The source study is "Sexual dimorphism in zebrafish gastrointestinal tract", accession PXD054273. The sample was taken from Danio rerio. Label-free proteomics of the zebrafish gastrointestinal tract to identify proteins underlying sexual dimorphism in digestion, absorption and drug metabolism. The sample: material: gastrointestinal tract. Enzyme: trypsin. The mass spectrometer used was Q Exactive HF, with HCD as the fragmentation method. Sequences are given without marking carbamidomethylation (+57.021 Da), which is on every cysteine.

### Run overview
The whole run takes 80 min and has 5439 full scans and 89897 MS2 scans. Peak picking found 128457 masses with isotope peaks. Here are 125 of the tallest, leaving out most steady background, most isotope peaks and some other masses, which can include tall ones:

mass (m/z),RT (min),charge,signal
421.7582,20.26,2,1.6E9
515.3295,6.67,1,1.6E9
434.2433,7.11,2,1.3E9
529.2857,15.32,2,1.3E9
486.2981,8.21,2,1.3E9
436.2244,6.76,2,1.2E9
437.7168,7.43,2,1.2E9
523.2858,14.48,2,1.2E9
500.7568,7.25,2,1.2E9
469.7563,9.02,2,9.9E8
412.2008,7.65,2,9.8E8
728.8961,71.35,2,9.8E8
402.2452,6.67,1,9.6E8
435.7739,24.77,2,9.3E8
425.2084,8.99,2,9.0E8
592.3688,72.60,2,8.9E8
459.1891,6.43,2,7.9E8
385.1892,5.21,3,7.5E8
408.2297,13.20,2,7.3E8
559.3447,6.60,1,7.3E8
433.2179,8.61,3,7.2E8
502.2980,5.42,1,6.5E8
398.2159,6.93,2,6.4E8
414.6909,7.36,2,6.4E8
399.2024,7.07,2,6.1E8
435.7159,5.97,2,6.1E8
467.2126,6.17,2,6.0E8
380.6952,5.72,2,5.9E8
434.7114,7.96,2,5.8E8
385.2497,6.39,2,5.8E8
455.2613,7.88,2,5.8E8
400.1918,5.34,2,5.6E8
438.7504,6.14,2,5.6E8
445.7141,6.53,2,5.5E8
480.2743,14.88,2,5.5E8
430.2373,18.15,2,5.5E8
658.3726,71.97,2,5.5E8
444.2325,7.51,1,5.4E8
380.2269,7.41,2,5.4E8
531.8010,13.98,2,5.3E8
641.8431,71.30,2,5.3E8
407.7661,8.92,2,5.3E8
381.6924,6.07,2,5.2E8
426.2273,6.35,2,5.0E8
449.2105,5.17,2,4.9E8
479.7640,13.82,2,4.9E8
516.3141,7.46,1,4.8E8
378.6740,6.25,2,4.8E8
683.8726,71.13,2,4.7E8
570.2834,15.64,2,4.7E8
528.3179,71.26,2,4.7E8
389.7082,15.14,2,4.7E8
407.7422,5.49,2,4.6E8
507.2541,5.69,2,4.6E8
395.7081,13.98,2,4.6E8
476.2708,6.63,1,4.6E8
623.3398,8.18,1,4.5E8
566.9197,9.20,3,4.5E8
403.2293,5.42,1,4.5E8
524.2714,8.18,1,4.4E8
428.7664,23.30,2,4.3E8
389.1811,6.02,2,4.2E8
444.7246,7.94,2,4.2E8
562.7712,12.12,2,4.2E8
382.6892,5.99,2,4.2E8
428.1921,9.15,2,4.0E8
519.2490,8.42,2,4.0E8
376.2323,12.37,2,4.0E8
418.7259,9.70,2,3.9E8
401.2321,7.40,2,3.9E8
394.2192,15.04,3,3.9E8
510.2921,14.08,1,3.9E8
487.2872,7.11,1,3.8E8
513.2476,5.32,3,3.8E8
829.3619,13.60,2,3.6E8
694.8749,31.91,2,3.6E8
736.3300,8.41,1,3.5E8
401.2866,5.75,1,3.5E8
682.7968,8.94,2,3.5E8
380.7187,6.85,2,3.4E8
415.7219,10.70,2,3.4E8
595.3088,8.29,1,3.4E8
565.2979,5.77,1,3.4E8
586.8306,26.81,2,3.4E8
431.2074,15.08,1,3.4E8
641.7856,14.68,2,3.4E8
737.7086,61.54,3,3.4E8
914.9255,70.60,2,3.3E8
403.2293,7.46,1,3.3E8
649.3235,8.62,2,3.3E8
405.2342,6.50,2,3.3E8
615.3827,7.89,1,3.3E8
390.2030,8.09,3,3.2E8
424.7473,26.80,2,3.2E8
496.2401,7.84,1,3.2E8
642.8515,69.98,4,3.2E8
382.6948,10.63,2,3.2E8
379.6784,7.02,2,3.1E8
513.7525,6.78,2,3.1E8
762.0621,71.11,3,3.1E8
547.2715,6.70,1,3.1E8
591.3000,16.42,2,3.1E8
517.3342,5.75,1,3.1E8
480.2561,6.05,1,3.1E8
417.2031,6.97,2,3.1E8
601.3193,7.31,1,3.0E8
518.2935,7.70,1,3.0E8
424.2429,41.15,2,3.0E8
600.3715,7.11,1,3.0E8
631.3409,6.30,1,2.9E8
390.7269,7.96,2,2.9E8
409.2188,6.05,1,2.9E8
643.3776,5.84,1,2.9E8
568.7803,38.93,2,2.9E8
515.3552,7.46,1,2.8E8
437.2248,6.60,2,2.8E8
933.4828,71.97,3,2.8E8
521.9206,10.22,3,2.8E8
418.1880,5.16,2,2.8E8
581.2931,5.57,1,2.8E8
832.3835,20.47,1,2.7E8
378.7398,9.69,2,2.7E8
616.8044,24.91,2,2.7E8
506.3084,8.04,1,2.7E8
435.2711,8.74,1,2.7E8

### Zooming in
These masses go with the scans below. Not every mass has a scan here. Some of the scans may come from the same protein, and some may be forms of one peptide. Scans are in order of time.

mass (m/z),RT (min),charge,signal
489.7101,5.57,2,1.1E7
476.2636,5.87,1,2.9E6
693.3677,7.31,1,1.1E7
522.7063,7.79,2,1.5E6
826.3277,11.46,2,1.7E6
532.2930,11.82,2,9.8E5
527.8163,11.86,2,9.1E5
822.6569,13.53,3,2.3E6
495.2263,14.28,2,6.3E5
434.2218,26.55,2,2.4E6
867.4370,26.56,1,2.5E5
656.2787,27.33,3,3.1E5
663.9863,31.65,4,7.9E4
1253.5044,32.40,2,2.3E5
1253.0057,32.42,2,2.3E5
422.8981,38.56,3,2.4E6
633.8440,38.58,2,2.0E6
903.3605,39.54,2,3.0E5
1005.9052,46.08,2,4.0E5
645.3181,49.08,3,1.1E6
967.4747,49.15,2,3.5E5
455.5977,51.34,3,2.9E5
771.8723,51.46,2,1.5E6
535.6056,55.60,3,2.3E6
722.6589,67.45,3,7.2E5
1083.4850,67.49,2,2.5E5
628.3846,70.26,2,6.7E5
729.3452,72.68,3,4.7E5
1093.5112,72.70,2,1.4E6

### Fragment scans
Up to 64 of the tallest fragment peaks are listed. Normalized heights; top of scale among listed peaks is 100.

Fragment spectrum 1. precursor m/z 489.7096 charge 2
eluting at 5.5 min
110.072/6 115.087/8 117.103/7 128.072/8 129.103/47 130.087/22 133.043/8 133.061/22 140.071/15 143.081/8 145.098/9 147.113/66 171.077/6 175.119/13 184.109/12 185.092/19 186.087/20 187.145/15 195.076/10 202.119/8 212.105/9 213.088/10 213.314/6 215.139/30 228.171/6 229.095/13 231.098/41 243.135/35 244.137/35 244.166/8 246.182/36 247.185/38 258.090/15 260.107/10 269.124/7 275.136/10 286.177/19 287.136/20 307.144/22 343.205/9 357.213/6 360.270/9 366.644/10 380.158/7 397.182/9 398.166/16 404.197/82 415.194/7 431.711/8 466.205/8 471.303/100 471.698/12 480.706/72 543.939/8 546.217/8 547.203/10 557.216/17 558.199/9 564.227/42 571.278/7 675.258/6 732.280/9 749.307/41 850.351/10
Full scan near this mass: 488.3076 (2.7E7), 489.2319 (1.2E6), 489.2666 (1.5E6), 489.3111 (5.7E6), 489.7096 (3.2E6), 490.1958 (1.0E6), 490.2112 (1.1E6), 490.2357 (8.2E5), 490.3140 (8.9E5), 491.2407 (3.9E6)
Labelled peaks: y1+ +K (147.113) | y2+ +C (307.144) | y3+ +P (404.197) | y4+ +C (564.227) | y6+ +GQ (749.307) | y7+ +T (850.351) | b3+ +QTG (287.136) | b4+ +Q (415.194) | y1-H2O+ (129.103) | y1-NH3+ (130.087) | y4-H2O+ (546.217) | y4-NH3+ (547.203) | y5-NH3+ (675.258) | y6-NH3+ (732.280) | y6-NH3++ (366.644) | b2-H2O+ (212.105) | b2-NH3+ (213.088) | b3-H2O+ (269.124) | b4-H2O+ (397.182) | b4-NH3+ (398.166) | b5-H2O+ (557.216) | b5-NH3+ (558.199) | a2+ (202.119) | parent-H2O++ (480.706) | internal GQ (186.087) | internal CP (258.090) | imm. C(cam) (133.043)
Possible identities:
  QTGQCPCK	0.99
Protein: Laminin subunit beta-1 isoform X1 (lamb2l, A0A8M9PDX2)

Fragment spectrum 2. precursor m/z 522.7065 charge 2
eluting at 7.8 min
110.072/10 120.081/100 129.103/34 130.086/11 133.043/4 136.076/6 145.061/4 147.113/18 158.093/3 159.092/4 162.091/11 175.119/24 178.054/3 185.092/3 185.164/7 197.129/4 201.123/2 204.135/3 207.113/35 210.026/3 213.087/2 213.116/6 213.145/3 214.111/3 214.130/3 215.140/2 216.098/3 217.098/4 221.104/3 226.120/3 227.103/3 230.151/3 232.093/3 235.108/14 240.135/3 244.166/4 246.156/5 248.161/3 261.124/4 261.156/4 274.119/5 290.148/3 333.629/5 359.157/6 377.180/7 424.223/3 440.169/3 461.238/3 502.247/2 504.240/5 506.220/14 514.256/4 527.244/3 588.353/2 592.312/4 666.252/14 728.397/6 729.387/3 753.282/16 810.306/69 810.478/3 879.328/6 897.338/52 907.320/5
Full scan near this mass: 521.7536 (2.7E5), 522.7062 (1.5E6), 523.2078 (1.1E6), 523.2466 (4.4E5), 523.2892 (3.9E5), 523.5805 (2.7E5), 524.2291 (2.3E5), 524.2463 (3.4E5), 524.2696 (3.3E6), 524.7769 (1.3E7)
Labelled peaks: y1+ +R (175.119) | y2+ +D (290.148) | y3+ +S (377.180) | y4+ +E (506.220) | y5+ +C (666.252) | y5++ (333.629) | y6+ +S (753.282) | y7+ +G (810.306) | y8+ +S (897.338) | b2+ +FS (235.108) | y1-NH3+ (158.093) | y8-H2O+ (879.328) | y8-H2O++ (440.169) | b2-H2O+ (217.098) | b3-H2O+ (274.119) | a2+ (207.113) | internal SG (145.061) | internal SGS (232.093) | imm. F (120.081) | imm. C(cam) (133.043)
Possible identities:
  FSGSCESDR	0.99
Protein: Lysosomal-associated membrane protein 1b (lamp1b, E9QCP4)

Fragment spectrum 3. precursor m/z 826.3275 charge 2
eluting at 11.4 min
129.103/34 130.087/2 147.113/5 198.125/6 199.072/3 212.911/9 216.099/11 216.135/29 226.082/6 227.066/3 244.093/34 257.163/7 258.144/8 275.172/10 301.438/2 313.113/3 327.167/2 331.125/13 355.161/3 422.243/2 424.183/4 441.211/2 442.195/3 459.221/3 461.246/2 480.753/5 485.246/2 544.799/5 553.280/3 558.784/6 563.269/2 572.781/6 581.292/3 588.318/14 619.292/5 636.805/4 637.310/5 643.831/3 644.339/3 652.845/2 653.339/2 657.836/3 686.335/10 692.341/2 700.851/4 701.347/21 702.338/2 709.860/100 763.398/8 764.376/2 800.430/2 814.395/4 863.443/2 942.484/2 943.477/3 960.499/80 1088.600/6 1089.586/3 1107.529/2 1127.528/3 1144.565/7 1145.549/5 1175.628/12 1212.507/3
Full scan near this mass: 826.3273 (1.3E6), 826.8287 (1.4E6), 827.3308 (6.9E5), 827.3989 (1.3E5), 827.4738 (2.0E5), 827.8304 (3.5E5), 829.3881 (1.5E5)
Labelled peaks: no assignments
Possible identities: unassigned

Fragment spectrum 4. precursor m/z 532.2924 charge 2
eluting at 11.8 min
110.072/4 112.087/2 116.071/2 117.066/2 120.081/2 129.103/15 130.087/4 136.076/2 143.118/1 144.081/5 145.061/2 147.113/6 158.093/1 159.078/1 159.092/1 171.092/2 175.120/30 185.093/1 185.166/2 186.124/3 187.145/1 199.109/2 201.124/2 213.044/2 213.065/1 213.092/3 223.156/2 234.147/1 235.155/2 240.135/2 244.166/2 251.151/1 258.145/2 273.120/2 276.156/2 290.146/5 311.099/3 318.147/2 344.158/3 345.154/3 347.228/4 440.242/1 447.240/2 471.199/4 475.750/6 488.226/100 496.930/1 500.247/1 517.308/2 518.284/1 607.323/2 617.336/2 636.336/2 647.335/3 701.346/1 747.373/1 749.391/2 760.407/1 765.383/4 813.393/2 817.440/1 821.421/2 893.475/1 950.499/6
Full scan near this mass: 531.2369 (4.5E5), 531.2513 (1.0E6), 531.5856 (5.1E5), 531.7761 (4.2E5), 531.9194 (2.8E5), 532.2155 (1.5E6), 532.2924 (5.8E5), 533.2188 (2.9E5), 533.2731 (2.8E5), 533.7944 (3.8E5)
Labelled peaks: y1+ +K (147.113) | y2+ +E (276.156) | y5+ +NFV (636.336) | y6+ +E (765.383) | y7+ +K (893.475) | y7++ (447.240) | y8+ +G (950.499) | y8++ (475.750) | y1-H2O+ (129.103) | y1-NH3+ (130.087) | y2-H2O+ (258.145) | y6-H2O+ (747.373) | a2+ (143.118) | imm. F (120.081)
Possible identities:
  IGKENFVEK	0.90
Protein: General vesicular transport factor p115 (uso1, Q7ZW40)

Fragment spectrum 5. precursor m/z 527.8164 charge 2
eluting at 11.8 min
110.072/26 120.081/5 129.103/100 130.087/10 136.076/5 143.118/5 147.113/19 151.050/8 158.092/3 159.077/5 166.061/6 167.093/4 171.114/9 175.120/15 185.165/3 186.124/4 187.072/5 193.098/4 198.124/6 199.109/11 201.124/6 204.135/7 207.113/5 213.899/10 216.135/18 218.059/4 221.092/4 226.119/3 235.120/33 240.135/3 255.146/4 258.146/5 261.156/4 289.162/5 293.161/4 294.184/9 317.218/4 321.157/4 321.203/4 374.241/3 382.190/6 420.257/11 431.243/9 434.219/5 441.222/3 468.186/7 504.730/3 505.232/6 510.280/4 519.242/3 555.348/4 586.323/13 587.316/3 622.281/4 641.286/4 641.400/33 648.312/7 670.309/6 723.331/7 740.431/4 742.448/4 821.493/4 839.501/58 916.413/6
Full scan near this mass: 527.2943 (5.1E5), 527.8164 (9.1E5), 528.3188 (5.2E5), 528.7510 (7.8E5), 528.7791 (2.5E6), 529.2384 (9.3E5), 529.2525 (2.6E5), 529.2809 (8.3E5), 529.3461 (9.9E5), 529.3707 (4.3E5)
Labelled peaks: y1+ +K (147.113) | y2+ +G (204.135) | y3+ +G (261.156) | y4+ +L (374.241) | y7+ +PGL (641.400) | y7++ (321.203) | y8+ +T (742.448) | y9+ +P (839.501) | y9++ (420.257) | b2+ +SK (216.135) | y1-H2O+ (129.103) | y1-NH3+ (130.087) | y2-H2O+ (186.124) | y9-H2O+ (821.493) | b2-H2O+ (198.124) | b2-NH3+ (199.109)
Possible identities:
  SKPTPGLLGGK	0.99
Protein: Sialate O-acetylesterase precursor (siae, Q1LUX8)

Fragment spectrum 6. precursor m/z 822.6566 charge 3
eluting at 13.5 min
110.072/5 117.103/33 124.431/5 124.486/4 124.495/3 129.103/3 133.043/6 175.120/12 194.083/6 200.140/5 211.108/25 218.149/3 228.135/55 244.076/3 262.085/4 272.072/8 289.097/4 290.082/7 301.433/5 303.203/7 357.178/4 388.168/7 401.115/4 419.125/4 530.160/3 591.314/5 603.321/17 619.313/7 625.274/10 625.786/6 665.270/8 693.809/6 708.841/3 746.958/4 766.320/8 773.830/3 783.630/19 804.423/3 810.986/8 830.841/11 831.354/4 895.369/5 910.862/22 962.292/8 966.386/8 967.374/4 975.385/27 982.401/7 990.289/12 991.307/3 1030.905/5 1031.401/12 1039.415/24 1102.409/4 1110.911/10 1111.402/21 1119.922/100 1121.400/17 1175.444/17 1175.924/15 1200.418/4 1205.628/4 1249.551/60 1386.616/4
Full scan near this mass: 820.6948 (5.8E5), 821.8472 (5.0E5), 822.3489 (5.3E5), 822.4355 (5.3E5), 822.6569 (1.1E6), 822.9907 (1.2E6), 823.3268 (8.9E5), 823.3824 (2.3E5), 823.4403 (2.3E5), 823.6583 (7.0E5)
Labelled peaks: y1+ +R (175.120) | y5+ (665.270) | y6+ +T (766.320) | y7+ +E (895.369) | y8+ +S (982.401) | y9+ +G (1039.415) | y11+ +PL (1249.551) | y11++ (625.274) | y12+ +H (1386.616) | y12++ (693.809) | y13++ +C (773.830) | y14++ +N (830.841) | y15++ +C (910.862) | y16++ +E (975.385) | y18++ +CE (1119.922) | b2+ +VQ (228.135) | b3+ +C (388.168) | y16-H2O++ (966.386) | y17-H2O++ (1030.905) | y17-NH3++ (1031.401) | y18-H2O++ (1110.911) | y18-NH3++ (1111.402) | y19-NH3++ (1175.444) | b2-NH3+ (211.108) | a2+ (200.140) | internal CE-CO (262.085) | internal CE-H2O (272.072) | internal QC (289.097) | internal CE (290.082) | internal CEE-H2O (401.115) | internal CEE (419.125) | imm. H (110.072) | imm. C(cam) (133.043)
Possible identities:
  VQCEECNCHPLGSETSQCDR	0.99
Protein: Laminin subunit beta-1 isoform X1 (lamb2l, A0A8M9PDX2)

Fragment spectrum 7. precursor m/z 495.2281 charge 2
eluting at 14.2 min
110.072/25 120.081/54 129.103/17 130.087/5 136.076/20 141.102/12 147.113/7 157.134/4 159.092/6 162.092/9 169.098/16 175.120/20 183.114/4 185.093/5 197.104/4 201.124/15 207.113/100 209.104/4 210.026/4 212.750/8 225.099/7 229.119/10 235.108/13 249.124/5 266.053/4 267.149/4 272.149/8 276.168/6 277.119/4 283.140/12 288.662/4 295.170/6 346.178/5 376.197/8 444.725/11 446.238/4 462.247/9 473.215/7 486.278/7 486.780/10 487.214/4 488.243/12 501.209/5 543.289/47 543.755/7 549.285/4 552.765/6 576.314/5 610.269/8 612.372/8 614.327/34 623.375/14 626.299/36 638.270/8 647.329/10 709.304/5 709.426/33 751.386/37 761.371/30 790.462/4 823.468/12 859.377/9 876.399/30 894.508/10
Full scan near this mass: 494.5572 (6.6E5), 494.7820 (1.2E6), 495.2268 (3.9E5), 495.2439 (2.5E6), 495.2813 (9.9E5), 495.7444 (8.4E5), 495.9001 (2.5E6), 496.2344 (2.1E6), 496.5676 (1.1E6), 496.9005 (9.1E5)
Labelled peaks: no assignments
Possible identities: no reliable match

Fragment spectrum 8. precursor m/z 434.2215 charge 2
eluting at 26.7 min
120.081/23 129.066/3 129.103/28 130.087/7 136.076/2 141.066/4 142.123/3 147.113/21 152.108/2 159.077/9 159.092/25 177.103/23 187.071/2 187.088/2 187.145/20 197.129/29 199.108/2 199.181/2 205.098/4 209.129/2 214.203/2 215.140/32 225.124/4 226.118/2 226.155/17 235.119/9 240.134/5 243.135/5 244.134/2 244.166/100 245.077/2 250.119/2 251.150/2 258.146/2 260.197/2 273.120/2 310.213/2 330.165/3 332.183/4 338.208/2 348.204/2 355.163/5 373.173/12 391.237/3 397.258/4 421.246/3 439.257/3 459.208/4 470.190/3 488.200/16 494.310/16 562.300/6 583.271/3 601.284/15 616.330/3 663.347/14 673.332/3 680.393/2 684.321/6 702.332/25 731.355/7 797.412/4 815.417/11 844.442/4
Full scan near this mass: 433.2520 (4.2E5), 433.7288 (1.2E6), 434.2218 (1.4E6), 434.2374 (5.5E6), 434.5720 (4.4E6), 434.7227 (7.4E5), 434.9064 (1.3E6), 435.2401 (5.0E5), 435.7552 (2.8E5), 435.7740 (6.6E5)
Labelled peaks: y1+ +K (147.113) | y2+ +P (244.166) | y3+ +F (391.237) | y5+ +GN (562.300) | y6+ +T (663.347) | b2+ +GF (205.098) | y1-H2O+ (129.103) | y1-NH3+ (130.087) | y2-H2O+ (226.155) | b2-H2O+ (187.088) | a2+ (177.103) | internal TGN (273.120) | imm. F (120.081)
Possible identities:
  GFTGNFPK	0.99
Protein: Laminin subunit beta-1 isoform X1 (lamb2l, A0A8M9PDX2)

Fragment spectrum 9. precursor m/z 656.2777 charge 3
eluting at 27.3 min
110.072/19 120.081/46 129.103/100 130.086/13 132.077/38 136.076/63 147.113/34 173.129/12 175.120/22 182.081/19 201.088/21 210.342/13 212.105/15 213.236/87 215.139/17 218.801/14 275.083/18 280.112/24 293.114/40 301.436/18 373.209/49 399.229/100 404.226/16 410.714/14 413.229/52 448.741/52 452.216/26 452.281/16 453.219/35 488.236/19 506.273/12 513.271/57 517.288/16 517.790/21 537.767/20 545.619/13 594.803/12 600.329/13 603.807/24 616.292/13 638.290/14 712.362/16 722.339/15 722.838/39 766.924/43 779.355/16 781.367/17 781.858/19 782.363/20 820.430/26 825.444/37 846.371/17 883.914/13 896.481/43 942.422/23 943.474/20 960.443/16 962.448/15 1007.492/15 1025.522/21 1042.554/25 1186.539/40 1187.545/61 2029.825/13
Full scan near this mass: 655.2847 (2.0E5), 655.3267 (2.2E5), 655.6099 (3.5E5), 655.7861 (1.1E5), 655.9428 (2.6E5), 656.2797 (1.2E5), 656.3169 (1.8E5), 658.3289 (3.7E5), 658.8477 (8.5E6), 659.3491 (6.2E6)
Labelled peaks: y1+ +K (147.113) | y3+ +PE (373.209) | y4+ +D (488.236) | y5+ +Q (616.292) | y6+ +Y (779.355) | y7+ +Y (942.422) | y9+ +PF (1186.539) | y12++ +SCK (781.367) | b2+ +NC (275.083) | y1-H2O+ (129.103) | y1-NH3+ (130.086) | imm. F (120.081) | imm. Y (136.076) | y9+ isotope (1187.545)
Possible identities:
  NCESCKPFYYQDPEK with an M+2 precursor	0.99
Protein: Laminin subunit beta-1 isoform X1 (lamb2l, A0A8M9PDX2)

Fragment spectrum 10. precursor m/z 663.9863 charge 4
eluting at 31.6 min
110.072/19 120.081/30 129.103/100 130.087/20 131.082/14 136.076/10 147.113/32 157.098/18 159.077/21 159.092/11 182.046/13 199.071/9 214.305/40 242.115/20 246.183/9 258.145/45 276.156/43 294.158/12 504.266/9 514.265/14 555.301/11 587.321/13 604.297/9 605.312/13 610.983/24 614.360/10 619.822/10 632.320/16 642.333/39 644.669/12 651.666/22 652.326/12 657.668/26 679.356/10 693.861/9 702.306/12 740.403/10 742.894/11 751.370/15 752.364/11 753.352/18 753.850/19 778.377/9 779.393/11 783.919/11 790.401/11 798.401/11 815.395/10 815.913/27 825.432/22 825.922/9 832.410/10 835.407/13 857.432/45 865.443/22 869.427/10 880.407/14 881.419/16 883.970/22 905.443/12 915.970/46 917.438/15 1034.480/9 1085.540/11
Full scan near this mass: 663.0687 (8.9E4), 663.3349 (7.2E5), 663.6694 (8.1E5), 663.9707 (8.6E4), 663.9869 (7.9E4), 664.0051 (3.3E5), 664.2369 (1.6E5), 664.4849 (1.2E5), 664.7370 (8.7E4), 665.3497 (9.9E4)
Labelled peaks: no assignments
Possible identities: unassigned

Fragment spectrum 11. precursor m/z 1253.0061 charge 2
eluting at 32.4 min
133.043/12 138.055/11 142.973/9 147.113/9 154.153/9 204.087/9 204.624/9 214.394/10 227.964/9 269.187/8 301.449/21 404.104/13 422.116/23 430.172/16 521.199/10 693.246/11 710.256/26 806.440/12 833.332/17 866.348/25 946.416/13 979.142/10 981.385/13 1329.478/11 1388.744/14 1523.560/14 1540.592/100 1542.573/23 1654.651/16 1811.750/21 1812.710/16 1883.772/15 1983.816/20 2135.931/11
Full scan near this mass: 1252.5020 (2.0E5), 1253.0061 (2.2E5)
Labelled peaks: y1+ +K (147.113) | y5+ (710.256) | y7+ +GV (866.348) | y8+ +D (981.385) | y11+ +SCT (1329.478) | y13+ +PN (1540.592) | y16+ +GTL (1811.750) | y18+ +TA (1983.816) | b3+ +CTC (422.116) | y5-NH3+ (693.246) | y13-NH3+ (1523.560) | b3-H2O+ (404.104) | b8-H2O+ (833.332) | b9-H2O+ (946.416) | a1+ (133.043)
Possible identities:
  CTCVTAGTLPNSCTDGVCQCDK with an M+1 precursor	0.90
Protein: Laminin subunit beta-1 isoform X1 (lamb2l, A0A8M9PDX2)

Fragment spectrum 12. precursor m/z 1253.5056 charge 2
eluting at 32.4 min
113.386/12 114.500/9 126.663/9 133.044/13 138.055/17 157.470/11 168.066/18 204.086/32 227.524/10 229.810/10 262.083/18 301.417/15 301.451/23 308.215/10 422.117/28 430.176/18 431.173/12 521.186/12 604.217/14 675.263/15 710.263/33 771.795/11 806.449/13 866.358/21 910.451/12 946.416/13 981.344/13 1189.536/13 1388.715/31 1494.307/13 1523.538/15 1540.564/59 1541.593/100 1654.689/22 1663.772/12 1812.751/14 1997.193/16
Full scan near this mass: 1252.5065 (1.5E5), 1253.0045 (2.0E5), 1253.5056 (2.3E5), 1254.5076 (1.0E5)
Labelled peaks: y5+ (710.263) | y7+ +GV (866.358) | y13+ (1540.564) | b2+ +CT (262.083) | b3+ +C (422.117) | b4+ +V (521.186) | y13-NH3+ (1523.538) | b5-H2O+ (604.217) | b6-H2O+ (675.263) | b9-H2O+ (946.416) | a1+ (133.044)
Possible identities:
  CTCVTAGTLPNSCTDGVCQCDK with an M+2 precursor	0.90
Protein: Laminin subunit beta-1 isoform X1 (lamb2l, A0A8M9PDX2)

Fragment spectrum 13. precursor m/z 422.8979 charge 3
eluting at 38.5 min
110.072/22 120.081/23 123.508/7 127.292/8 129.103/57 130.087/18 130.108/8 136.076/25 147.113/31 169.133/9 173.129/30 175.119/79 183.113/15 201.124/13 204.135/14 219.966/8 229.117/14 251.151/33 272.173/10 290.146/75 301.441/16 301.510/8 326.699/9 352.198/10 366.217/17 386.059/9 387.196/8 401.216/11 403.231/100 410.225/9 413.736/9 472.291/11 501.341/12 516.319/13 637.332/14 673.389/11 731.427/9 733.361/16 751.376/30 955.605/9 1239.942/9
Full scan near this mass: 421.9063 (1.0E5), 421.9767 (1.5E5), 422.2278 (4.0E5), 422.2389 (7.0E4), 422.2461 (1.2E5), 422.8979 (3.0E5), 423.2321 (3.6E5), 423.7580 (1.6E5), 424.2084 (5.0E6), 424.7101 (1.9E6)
Labelled peaks: y1+ +R (175.119) | y2+ +D (290.146) | y3+ +L (403.231) | y4+ +L (516.319) | b2+ +LH (251.151) | b3+ +T (352.198) | b6+ +LGD (637.332) | b7+ +N (751.376) | b7-H2O+ (733.361) | internal LD-CO (201.124) | internal LD (229.117) | imm. H (110.072)
Possible identities:
  LHTLGDNLLDR	0.99
Protein: Laminin subunit beta-1 isoform X1 (lamb2l, A0A8M9PDX2)

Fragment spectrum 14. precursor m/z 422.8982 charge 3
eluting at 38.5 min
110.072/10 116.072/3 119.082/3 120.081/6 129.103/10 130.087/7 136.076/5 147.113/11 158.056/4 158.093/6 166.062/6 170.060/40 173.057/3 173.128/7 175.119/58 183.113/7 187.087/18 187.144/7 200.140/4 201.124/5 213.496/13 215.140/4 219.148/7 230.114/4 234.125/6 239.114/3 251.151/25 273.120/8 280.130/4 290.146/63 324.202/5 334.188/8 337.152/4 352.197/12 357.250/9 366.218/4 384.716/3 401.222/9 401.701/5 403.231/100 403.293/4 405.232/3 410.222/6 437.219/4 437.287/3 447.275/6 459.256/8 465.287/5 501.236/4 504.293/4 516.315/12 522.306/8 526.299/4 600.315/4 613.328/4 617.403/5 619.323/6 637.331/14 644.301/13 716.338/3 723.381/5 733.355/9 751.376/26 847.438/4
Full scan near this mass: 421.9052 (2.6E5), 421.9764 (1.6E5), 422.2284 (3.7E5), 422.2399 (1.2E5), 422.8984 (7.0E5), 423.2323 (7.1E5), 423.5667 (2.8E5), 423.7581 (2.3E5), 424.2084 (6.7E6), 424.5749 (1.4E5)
The same precursor as scan 13 and at about the same time. Shared peaks include scan 13's b2+, b3+, b6+, b7+, y1+, y2+, y3+ and y4+.
Labelled peaks: y1+ +R (175.119) | y2+ +D (290.146) | y3+ +L (403.231) | y4+ +L (516.315) | b2+ +LH (251.151) | b3+ +T (352.197) | b4+ +L (465.287) | b5+ +G (522.306) | b6+ +D (637.331) | b7+ +N (751.376) | y1-NH3+ (158.093) | y2-NH3+ (273.120) | y5-NH3+ (613.328) | b3-H2O+ (334.188) | b4-H2O+ (447.275) | b5-H2O+ (504.293) | b6-H2O+ (619.323) | b8-NH3+ (847.438) | a3+ (324.202) | a4+ (437.287) | a7+ (723.381) | internal GD (173.057) | internal TL-CO (187.144) | internal TL (215.140) | internal HT (239.114) | imm. H (110.072)
Possible identities:
  LHTLGDNLLDR	0.99
Protein: Laminin subunit beta-1 isoform X1 (lamb2l, A0A8M9PDX2)

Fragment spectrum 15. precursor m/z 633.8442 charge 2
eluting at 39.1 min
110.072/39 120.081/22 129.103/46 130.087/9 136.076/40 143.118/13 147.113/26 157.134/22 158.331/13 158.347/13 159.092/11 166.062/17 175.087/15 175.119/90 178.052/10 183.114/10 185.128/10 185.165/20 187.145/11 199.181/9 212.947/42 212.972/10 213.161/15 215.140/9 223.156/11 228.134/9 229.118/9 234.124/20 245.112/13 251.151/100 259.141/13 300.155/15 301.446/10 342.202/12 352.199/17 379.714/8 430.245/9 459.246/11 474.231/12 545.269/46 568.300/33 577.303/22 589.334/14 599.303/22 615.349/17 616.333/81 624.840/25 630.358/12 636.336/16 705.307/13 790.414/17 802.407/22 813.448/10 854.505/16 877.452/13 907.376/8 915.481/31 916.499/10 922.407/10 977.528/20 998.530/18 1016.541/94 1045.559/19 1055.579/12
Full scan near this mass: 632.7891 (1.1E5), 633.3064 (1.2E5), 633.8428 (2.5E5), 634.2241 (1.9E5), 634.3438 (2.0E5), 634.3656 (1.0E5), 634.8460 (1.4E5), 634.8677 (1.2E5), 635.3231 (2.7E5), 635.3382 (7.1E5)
Same neutral mass as scan 14, at another charge. Shared peaks include that scan's b2+, b3+ and y1+.
Labelled peaks: y1+ +R (175.119) | y5+ (630.358) | y7+ +GD (802.407) | y9+ +TL (1016.541) | y10++ +H (577.303) | b2+ +LH (251.151) | b3+ +T (352.199) | y9-H2O+ (998.530) | y10-H2O++ (568.300) | a2+ (223.156) | parent-H2O++ (624.840) | internal LLD (342.202) | imm. H (110.072)
Possible identities:
  LHTLGDNLLDR	0.99
Protein: Laminin subunit beta-1 isoform X1 (lamb2l, A0A8M9PDX2)

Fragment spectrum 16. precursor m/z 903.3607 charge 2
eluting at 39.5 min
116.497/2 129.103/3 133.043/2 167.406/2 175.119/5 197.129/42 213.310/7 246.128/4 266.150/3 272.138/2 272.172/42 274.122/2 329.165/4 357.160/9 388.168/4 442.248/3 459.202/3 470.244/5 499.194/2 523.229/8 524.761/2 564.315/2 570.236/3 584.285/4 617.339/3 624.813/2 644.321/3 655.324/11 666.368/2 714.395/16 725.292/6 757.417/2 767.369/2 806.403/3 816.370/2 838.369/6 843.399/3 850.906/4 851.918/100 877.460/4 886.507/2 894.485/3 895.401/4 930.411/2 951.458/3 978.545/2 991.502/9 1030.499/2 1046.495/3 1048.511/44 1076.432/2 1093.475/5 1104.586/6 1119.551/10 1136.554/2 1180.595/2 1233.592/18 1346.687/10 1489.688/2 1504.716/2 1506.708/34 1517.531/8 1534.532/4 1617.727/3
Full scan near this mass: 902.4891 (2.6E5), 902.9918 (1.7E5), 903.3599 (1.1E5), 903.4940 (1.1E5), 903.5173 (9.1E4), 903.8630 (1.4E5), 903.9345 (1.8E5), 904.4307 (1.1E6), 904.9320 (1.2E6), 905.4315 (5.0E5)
Labelled peaks: y1+ +R (175.119) | y2+ +P (272.172) | y6+ (767.369) | b12+ (1534.532) | b12-NH3+ (1517.531) | imm. C(cam) (133.043)
Possible identities:
  QCNECEAFHWGDPR	0.60
  something else	0.40
Protein: Laminin subunit beta-1 isoform X1 (lamb2l, A0A8M9PDX2), if the peptide is right

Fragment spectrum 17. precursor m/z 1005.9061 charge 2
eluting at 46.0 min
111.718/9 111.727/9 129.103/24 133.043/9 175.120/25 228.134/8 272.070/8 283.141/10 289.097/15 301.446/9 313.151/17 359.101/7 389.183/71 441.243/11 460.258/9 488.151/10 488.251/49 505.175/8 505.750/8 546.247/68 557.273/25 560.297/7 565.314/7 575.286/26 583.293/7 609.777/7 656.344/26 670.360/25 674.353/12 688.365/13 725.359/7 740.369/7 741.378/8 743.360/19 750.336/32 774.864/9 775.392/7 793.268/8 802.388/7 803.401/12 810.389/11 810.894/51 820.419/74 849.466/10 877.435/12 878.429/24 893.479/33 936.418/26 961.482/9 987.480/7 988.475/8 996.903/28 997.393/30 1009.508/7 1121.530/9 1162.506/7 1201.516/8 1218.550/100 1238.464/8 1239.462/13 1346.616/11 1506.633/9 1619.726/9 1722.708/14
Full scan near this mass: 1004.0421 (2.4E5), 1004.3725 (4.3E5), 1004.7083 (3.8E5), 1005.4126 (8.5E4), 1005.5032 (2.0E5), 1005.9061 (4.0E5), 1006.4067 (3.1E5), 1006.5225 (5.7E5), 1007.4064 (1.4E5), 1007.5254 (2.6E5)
Labelled peaks: y1+ +R (175.120) | y4+ +PNC (546.247) | y6+ +GF (750.336) | y7+ +W (936.418) | y10+ +PGQ (1218.550) | y10++ (609.777) | y11+ +Q (1346.616) | y12+ +C (1506.633) | y14+ +SE (1722.708) | b2+ +QC (289.097) | b4+ +SE (505.175) | b6+ +CQ (793.268) | y10-NH3+ (1201.516) | b2-NH3+ (272.070) | b3-NH3+ (359.101) | b4-NH3+ (488.151) | parent-H2O++ (996.903) | parent-NH3++ (997.393) | internal QPG (283.141) | imm. C(cam) (133.043)
Possible identities:
  QCSECQPGQWGFPNCR	0.99
Protein: Laminin subunit beta-1 isoform X1 (lamb2l, A0A8M9PDX2)

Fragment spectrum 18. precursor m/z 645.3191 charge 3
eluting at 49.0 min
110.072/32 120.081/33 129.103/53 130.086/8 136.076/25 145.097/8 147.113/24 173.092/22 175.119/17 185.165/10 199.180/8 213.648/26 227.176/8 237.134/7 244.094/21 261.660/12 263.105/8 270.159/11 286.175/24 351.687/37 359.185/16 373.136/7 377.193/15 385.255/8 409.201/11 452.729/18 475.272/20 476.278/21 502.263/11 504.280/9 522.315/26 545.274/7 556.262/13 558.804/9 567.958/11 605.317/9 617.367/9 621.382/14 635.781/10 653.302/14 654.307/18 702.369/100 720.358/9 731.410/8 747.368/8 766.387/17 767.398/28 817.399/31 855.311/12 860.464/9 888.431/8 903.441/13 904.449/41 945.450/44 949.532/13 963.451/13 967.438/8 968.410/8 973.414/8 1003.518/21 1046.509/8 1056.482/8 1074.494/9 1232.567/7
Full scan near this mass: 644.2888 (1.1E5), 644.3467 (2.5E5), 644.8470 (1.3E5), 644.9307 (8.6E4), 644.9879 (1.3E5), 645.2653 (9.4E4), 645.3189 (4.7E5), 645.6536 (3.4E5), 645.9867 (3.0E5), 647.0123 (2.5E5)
Labelled peaks: y1+ +K (147.113) | y4+ +SIE (476.278) | y5+ +E (605.317) | y6+ +P (702.369) | y6++ (351.687) | y7+ +D (817.399) | y7++ (409.201) | y8+ +A (888.431) | y9+ +G (945.450) | y10+ +E (1074.494) | b4+ (504.280) | b5+ +L (617.367) | b6+ +N (731.410) | b7+ +E (860.464) | b9+ +EG (1046.509) | b11+ +AD (1232.567) | y1-H2O+ (129.103) | y1-NH3+ (130.086) | y10-H2O+ (1056.482) | internal GAD (244.094) | internal NEE (373.136) | internal PESIE (556.262) | imm. F (120.081)
Possible identities:
  IKDFLNEEGADPESIEK	0.99
Protein: Laminin subunit beta-1 isoform X1 (lamb2l, A0A8M9PDX2)

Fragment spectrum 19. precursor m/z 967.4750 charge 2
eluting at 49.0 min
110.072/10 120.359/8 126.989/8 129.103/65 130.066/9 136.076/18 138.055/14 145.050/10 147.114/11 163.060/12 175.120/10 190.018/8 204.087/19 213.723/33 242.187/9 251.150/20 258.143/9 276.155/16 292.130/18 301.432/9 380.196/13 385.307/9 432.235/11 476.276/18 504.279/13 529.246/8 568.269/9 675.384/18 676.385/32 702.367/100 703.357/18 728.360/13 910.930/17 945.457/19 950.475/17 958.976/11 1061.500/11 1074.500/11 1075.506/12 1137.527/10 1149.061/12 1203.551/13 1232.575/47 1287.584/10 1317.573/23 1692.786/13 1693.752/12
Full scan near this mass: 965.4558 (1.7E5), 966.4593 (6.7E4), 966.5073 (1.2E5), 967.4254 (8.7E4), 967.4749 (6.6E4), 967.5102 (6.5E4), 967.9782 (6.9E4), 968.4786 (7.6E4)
Same neutral mass as scan 18, at another charge and at about the same time. Shared peaks include scan 18's b4+, b11+, y1+, y4+, y6+, y9+ and y10+.
Labelled peaks: y1+ +K (147.114) | y2+ +E (276.155) | y4+ +SI (476.276) | y6+ +PE (702.367) | y9+ +GAD (945.457) | y10+ +E (1074.500) | y11+ +E (1203.551) | y12+ +N (1317.573) | y15+ +DFL (1692.786) | y16++ +K (910.930) | b2+ +IK (242.187) | b4+ +DF (504.279) | b11+ (1232.575) | y1-H2O+ (129.103) | y2-H2O+ (258.143) | y10-NH3++ (529.246) | parent-NH3++ (958.976) | y10+ isotope (1075.506)
Possible identities:
  IKDFLNEEGADPESIEK	0.99
Protein: Laminin subunit beta-1 isoform X1 (lamb2l, A0A8M9PDX2)

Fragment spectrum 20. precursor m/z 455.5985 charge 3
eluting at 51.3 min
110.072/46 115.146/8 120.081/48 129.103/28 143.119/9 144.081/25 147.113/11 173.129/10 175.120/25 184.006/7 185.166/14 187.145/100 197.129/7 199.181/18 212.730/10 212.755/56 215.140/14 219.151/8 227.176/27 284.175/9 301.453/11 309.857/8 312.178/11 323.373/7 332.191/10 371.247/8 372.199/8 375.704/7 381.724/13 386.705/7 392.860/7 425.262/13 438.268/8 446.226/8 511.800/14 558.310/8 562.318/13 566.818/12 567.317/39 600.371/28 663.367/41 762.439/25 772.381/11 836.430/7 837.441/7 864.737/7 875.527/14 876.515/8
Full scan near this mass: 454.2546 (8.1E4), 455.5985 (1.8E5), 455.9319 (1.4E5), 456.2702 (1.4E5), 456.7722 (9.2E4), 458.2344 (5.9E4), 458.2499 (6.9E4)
Labelled peaks: y1+ +R (175.120) | y2+ +H (312.178) | y3+ +L (425.262) | y4+ +H (562.318) | y5+ +T (663.367) | y5++ (332.191) | y6+ +V (762.439) | y6++ (381.724) | y7+ +L (875.527) | y7++ (438.268) | y8++ +F (511.800) | b2+ +TL (215.140) | y9-H2O++ (566.818) | y9-NH3++ (567.317) | b2-H2O+ (197.129) | a2+ (187.145) | imm. H (110.072) | imm. F (120.081)
Possible identities:
  TLQFLVTHLHR	0.99
Protein: Rho GTPase-activating protein 29 (arhgap29b, A0A8M2BAB9)

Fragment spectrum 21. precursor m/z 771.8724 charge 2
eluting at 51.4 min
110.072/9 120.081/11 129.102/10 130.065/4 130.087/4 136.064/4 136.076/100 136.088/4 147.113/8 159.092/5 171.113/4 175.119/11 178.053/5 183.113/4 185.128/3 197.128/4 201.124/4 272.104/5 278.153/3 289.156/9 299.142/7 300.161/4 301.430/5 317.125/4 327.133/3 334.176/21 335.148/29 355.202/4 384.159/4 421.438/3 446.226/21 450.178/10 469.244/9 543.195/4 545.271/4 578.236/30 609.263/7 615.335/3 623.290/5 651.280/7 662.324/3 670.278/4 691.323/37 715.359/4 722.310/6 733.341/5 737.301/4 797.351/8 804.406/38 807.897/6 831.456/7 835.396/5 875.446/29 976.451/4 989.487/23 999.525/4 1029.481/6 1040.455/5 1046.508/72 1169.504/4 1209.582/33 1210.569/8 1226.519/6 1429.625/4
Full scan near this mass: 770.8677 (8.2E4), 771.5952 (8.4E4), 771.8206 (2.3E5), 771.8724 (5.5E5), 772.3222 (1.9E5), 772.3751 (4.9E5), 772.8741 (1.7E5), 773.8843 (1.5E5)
Labelled peaks: y1+ +R (175.119) | y2+ +C (335.148) | y3+ +D (450.178) | y4+ +Q (578.236) | y5+ +I (691.323) | y6+ +L (804.406) | y7+ +A (875.446) | y8+ +N (989.487) | y9+ +G (1046.508) | y10+ +Y (1209.582) | b2+ +LG (171.113) | b3+ +Y (334.176) | y9-NH3+ (1029.481) | b6-NH3+ (651.280) | b7-NH3+ (722.310) | b8-NH3+ (835.396) | internal AL (185.128) | internal YY-CO (299.142) | internal YY (327.133) | internal GYY (384.159) | imm. Y (136.076)
Possible identities:
  LGYYGNALIQDCR	0.99
Protein: Laminin subunit beta-1 isoform X1 (lamb2l, A0A8M9PDX2)

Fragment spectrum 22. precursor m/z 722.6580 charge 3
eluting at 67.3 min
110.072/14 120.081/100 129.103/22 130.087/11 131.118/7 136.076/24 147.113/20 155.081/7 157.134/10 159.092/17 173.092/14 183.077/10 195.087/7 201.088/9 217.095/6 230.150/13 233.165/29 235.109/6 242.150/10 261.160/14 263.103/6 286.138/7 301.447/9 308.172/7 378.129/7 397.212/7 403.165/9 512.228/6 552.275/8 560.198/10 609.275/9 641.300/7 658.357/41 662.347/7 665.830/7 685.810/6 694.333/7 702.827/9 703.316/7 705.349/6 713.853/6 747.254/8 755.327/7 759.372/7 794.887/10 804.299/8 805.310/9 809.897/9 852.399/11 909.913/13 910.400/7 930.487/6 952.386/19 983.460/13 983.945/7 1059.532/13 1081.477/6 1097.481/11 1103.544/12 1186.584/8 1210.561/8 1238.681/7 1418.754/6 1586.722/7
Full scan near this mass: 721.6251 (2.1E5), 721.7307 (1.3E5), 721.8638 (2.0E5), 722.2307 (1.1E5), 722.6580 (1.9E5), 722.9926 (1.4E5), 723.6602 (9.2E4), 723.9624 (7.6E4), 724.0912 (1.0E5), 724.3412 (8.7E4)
Labelled peaks: y1+ +K (147.113) | y3+ +SY (397.212) | y6+ +NED (755.327) | y9+ +DNL (1097.481) | y10+ +L (1210.561) | y12++ +GH (702.827) | y13++ +I (759.372) | y14++ +A (794.887) | y15++ +D (852.399) | y16++ +D (909.913) | y17++ +F (983.460) | b2+ +EA (201.088) | y1-H2O+ (129.103) | y1-NH3+ (130.087) | b2-H2O+ (183.077) | b5-H2O+ (560.198) | a2+ (173.092) | internal GH (195.087) | internal FD-CO (235.109) | internal AIG (242.150) | internal FD (263.103) | internal IGH (308.172) | internal FDD (378.129) | imm. H (110.072) | imm. F (120.081) | imm. Y (136.076)
Possible identities:
  EAFDDAIGHLDNLNEDSYK	0.99
Protein: a variant or close relative of 14-3-3 protein theta (ywhaqb, Q803M8)

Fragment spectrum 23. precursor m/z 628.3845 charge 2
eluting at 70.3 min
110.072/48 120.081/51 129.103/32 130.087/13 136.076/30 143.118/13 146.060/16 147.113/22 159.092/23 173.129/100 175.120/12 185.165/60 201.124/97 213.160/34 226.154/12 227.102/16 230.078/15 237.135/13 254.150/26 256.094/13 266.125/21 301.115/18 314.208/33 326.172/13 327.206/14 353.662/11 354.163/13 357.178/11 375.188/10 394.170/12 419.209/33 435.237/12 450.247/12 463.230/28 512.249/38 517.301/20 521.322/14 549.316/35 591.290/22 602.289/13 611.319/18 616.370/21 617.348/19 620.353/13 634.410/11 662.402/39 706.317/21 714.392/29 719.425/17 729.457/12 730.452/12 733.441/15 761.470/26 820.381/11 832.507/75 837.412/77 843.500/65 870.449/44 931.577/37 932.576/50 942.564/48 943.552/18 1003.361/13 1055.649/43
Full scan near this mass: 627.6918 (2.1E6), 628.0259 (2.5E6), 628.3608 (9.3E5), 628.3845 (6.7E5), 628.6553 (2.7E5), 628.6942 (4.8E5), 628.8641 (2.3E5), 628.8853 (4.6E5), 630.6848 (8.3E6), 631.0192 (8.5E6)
Labelled peaks: y1+ +K (147.113) | y4+ +EQI (517.301) | y5+ +V (616.370) | y6+ +L (729.457) | y7+ +N (843.500) | y8+ +V (942.564) | y9+ +I (1055.649) | b2+ +TV (201.124) | b3+ +I (314.208) | y1-H2O+ (129.103) | y1-NH3+ (130.087) | a2+ (173.129) | internal IVN (327.206) | internal VEQ (357.178)
Possible identities:
  TVIVNLVEQIK	0.99
Protein: Laminin subunit beta-1 isoform X1 (lamb2l, A0A8M9PDX2)

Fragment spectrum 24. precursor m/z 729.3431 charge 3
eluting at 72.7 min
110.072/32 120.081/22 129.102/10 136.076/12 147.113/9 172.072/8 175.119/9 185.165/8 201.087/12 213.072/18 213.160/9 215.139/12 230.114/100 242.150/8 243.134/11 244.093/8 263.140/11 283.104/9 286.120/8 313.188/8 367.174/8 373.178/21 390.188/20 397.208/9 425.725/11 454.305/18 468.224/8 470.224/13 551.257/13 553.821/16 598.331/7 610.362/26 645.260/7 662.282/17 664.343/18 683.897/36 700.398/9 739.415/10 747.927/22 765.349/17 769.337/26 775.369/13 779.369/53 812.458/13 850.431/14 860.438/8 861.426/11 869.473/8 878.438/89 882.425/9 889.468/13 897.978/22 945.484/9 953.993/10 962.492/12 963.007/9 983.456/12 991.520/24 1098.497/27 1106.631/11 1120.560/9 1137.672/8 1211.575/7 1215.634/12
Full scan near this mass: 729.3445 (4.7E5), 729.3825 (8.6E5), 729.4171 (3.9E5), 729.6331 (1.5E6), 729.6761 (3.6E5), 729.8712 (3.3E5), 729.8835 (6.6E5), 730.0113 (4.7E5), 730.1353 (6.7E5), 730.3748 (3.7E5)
Labelled peaks: y1+ +K (147.113) | y3+ +SY (397.208) | y6+ +NEE (769.337) | y7+ +L (882.425) | y8+ +T (983.456) | y9+ +D (1098.497) | y10+ +L (1211.575) | b6+ (662.282) | b7+ +I (775.369) | y1-H2O+ (129.102) | b6-NH3+ (645.260) | imm. F (120.081) | imm. Y (136.076)
Possible identities:
  QAFDEAIAELDTLNEESYK	0.99
Protein: 14-3-3 protein theta (ywhaqb, Q803M8)

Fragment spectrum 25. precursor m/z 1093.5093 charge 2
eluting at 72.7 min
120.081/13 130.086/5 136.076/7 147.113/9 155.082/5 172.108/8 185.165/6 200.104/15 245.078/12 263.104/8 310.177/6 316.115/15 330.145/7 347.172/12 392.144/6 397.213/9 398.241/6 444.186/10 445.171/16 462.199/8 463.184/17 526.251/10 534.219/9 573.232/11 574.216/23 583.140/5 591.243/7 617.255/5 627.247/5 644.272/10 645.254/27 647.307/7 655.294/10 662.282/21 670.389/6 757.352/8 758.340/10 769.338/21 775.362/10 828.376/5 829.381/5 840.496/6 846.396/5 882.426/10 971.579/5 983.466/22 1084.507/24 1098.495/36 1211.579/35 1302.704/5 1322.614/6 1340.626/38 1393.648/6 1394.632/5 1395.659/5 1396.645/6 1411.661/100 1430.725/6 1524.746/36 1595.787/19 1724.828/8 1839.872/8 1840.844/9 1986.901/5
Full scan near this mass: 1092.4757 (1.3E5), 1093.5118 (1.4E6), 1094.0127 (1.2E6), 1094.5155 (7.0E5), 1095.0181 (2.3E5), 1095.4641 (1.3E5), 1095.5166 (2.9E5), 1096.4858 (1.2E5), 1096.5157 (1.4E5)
Same neutral mass as scan 24, at another charge and at about the same time. The peaks in common include scan 24's b7+, y1+, y3+, y6+, y7+, y8+, y9+ and y10+.
Labelled peaks: y1+ +K (147.113) | y2+ +Y (310.177) | y3+ +S (397.213) | y4+ +E (526.251) | y5+ +E (655.294) | y6+ +N (769.338) | y7+ +L (882.426) | y8+ +T (983.466) | y9+ +D (1098.495) | y10+ +L (1211.579) | y11+ +E (1340.626) | y12+ +A (1411.661) | y13+ +I (1524.746) | y14+ +A (1595.787) | y15+ +E (1724.828) | y16+ +D (1839.872) | y17+ +F (1986.901) | b2+ +QA (200.104) | b3+ +F (347.172) | b4+ +D (462.199) | b5+ +E (591.243) | b6+ +A (662.282) | b7+ +I (775.362) | b8+ +A (846.396) | y1-NH3+ (130.086) | y11-H2O+ (1322.614) | y12-H2O+ (1393.648) | y12-NH3+ (1394.632) | b3-NH3+ (330.145) | b4-H2O+ (444.186) | b4-NH3+ (445.171) | b5-H2O+ (573.232) | b5-NH3+ (574.216) | b6-H2O+ (644.272) | b6-NH3+ (645.254) | b7-H2O+ (757.352) | b7-NH3+ (758.340) | b8-NH3+ (829.381) | a2+ (172.108) | parent-H2O++ (1084.507) | internal DE (245.078) | internal FD (263.104) | internal DEA (316.115) | internal FDE (392.144) | internal AFDE (463.184) | imm. F (120.081) | imm. Y (136.076)
Possible identities:
  QAFDEAIAELDTLNEESYK	0.99
Protein: 14-3-3 protein theta (ywhaqb, Q803M8)

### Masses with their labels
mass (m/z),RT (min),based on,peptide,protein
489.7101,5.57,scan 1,QTGQCPCK,lamb2l
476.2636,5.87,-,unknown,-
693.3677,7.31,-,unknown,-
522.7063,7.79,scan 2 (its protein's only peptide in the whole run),FSGSCESDR,lamp1b (rests on one peptide)
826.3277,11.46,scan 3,unknown,-
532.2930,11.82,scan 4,IGKENFVEK,uso1
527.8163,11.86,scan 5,SKPTPGLLGGK,siae
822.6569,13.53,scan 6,VQCEECNCHPLGSETSQCDR,lamb2l
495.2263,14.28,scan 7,unknown,-
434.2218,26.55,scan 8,GFTGNFPK,lamb2l
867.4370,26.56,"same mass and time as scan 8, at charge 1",GFTGNFPK,lamb2l
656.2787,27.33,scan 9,NCESCKPFYYQDPEK with an M+2 precursor,lamb2l
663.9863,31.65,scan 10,unknown,-
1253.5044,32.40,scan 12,CTCVTAGTLPNSCTDGVCQCDK with an M+2 precursor,lamb2l
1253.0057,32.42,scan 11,CTCVTAGTLPNSCTDGVCQCDK with an M+1 precursor,lamb2l
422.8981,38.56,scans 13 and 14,LHTLGDNLLDR,lamb2l
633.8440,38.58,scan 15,LHTLGDNLLDR,lamb2l
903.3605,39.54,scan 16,QCNECEAFHWGDPR (uncertain),"lamb2l, if the peptide is right"
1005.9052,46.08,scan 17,QCSECQPGQWGFPNCR,lamb2l
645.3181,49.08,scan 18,IKDFLNEEGADPESIEK,lamb2l
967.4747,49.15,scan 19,IKDFLNEEGADPESIEK,lamb2l
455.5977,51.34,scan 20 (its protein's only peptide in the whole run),TLQFLVTHLHR,arhgap29b (rests on one peptide)
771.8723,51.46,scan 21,LGYYGNALIQDCR,lamb2l
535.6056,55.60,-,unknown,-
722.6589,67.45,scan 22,EAFDDAIGHLDNLNEDSYK,a variant or close relative of ywhaqb
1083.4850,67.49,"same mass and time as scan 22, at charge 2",EAFDDAIGHLDNLNEDSYK,a variant or close relative of ywhaqb
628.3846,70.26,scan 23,TVIVNLVEQIK,lamb2l
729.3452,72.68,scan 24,QAFDEAIAELDTLNEESYK,ywhaqb
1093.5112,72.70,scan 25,QAFDEAIAELDTLNEESYK,ywhaqb

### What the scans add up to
- Scans 1, 6, 8, 9, 11, 12, 13, 14, 15, 17, 18, 19, 21 and 23: 10 peptides of Laminin subunit beta-1 isoform X1 (lamb2l, A0A8M9PDX2). These scans cover residues 237-247, 370-384, 893-908, 1057-1069, 1071-1100, 1170-1189, 1211-1218, 1557-1573 and 1588-1598 of its 1836 residues. Scan 16 may belong here too.
- Scans 22, 24 and 25: 2 peptides of 14-3-3 protein theta (ywhaqb, Q803M8) or of its close relatives.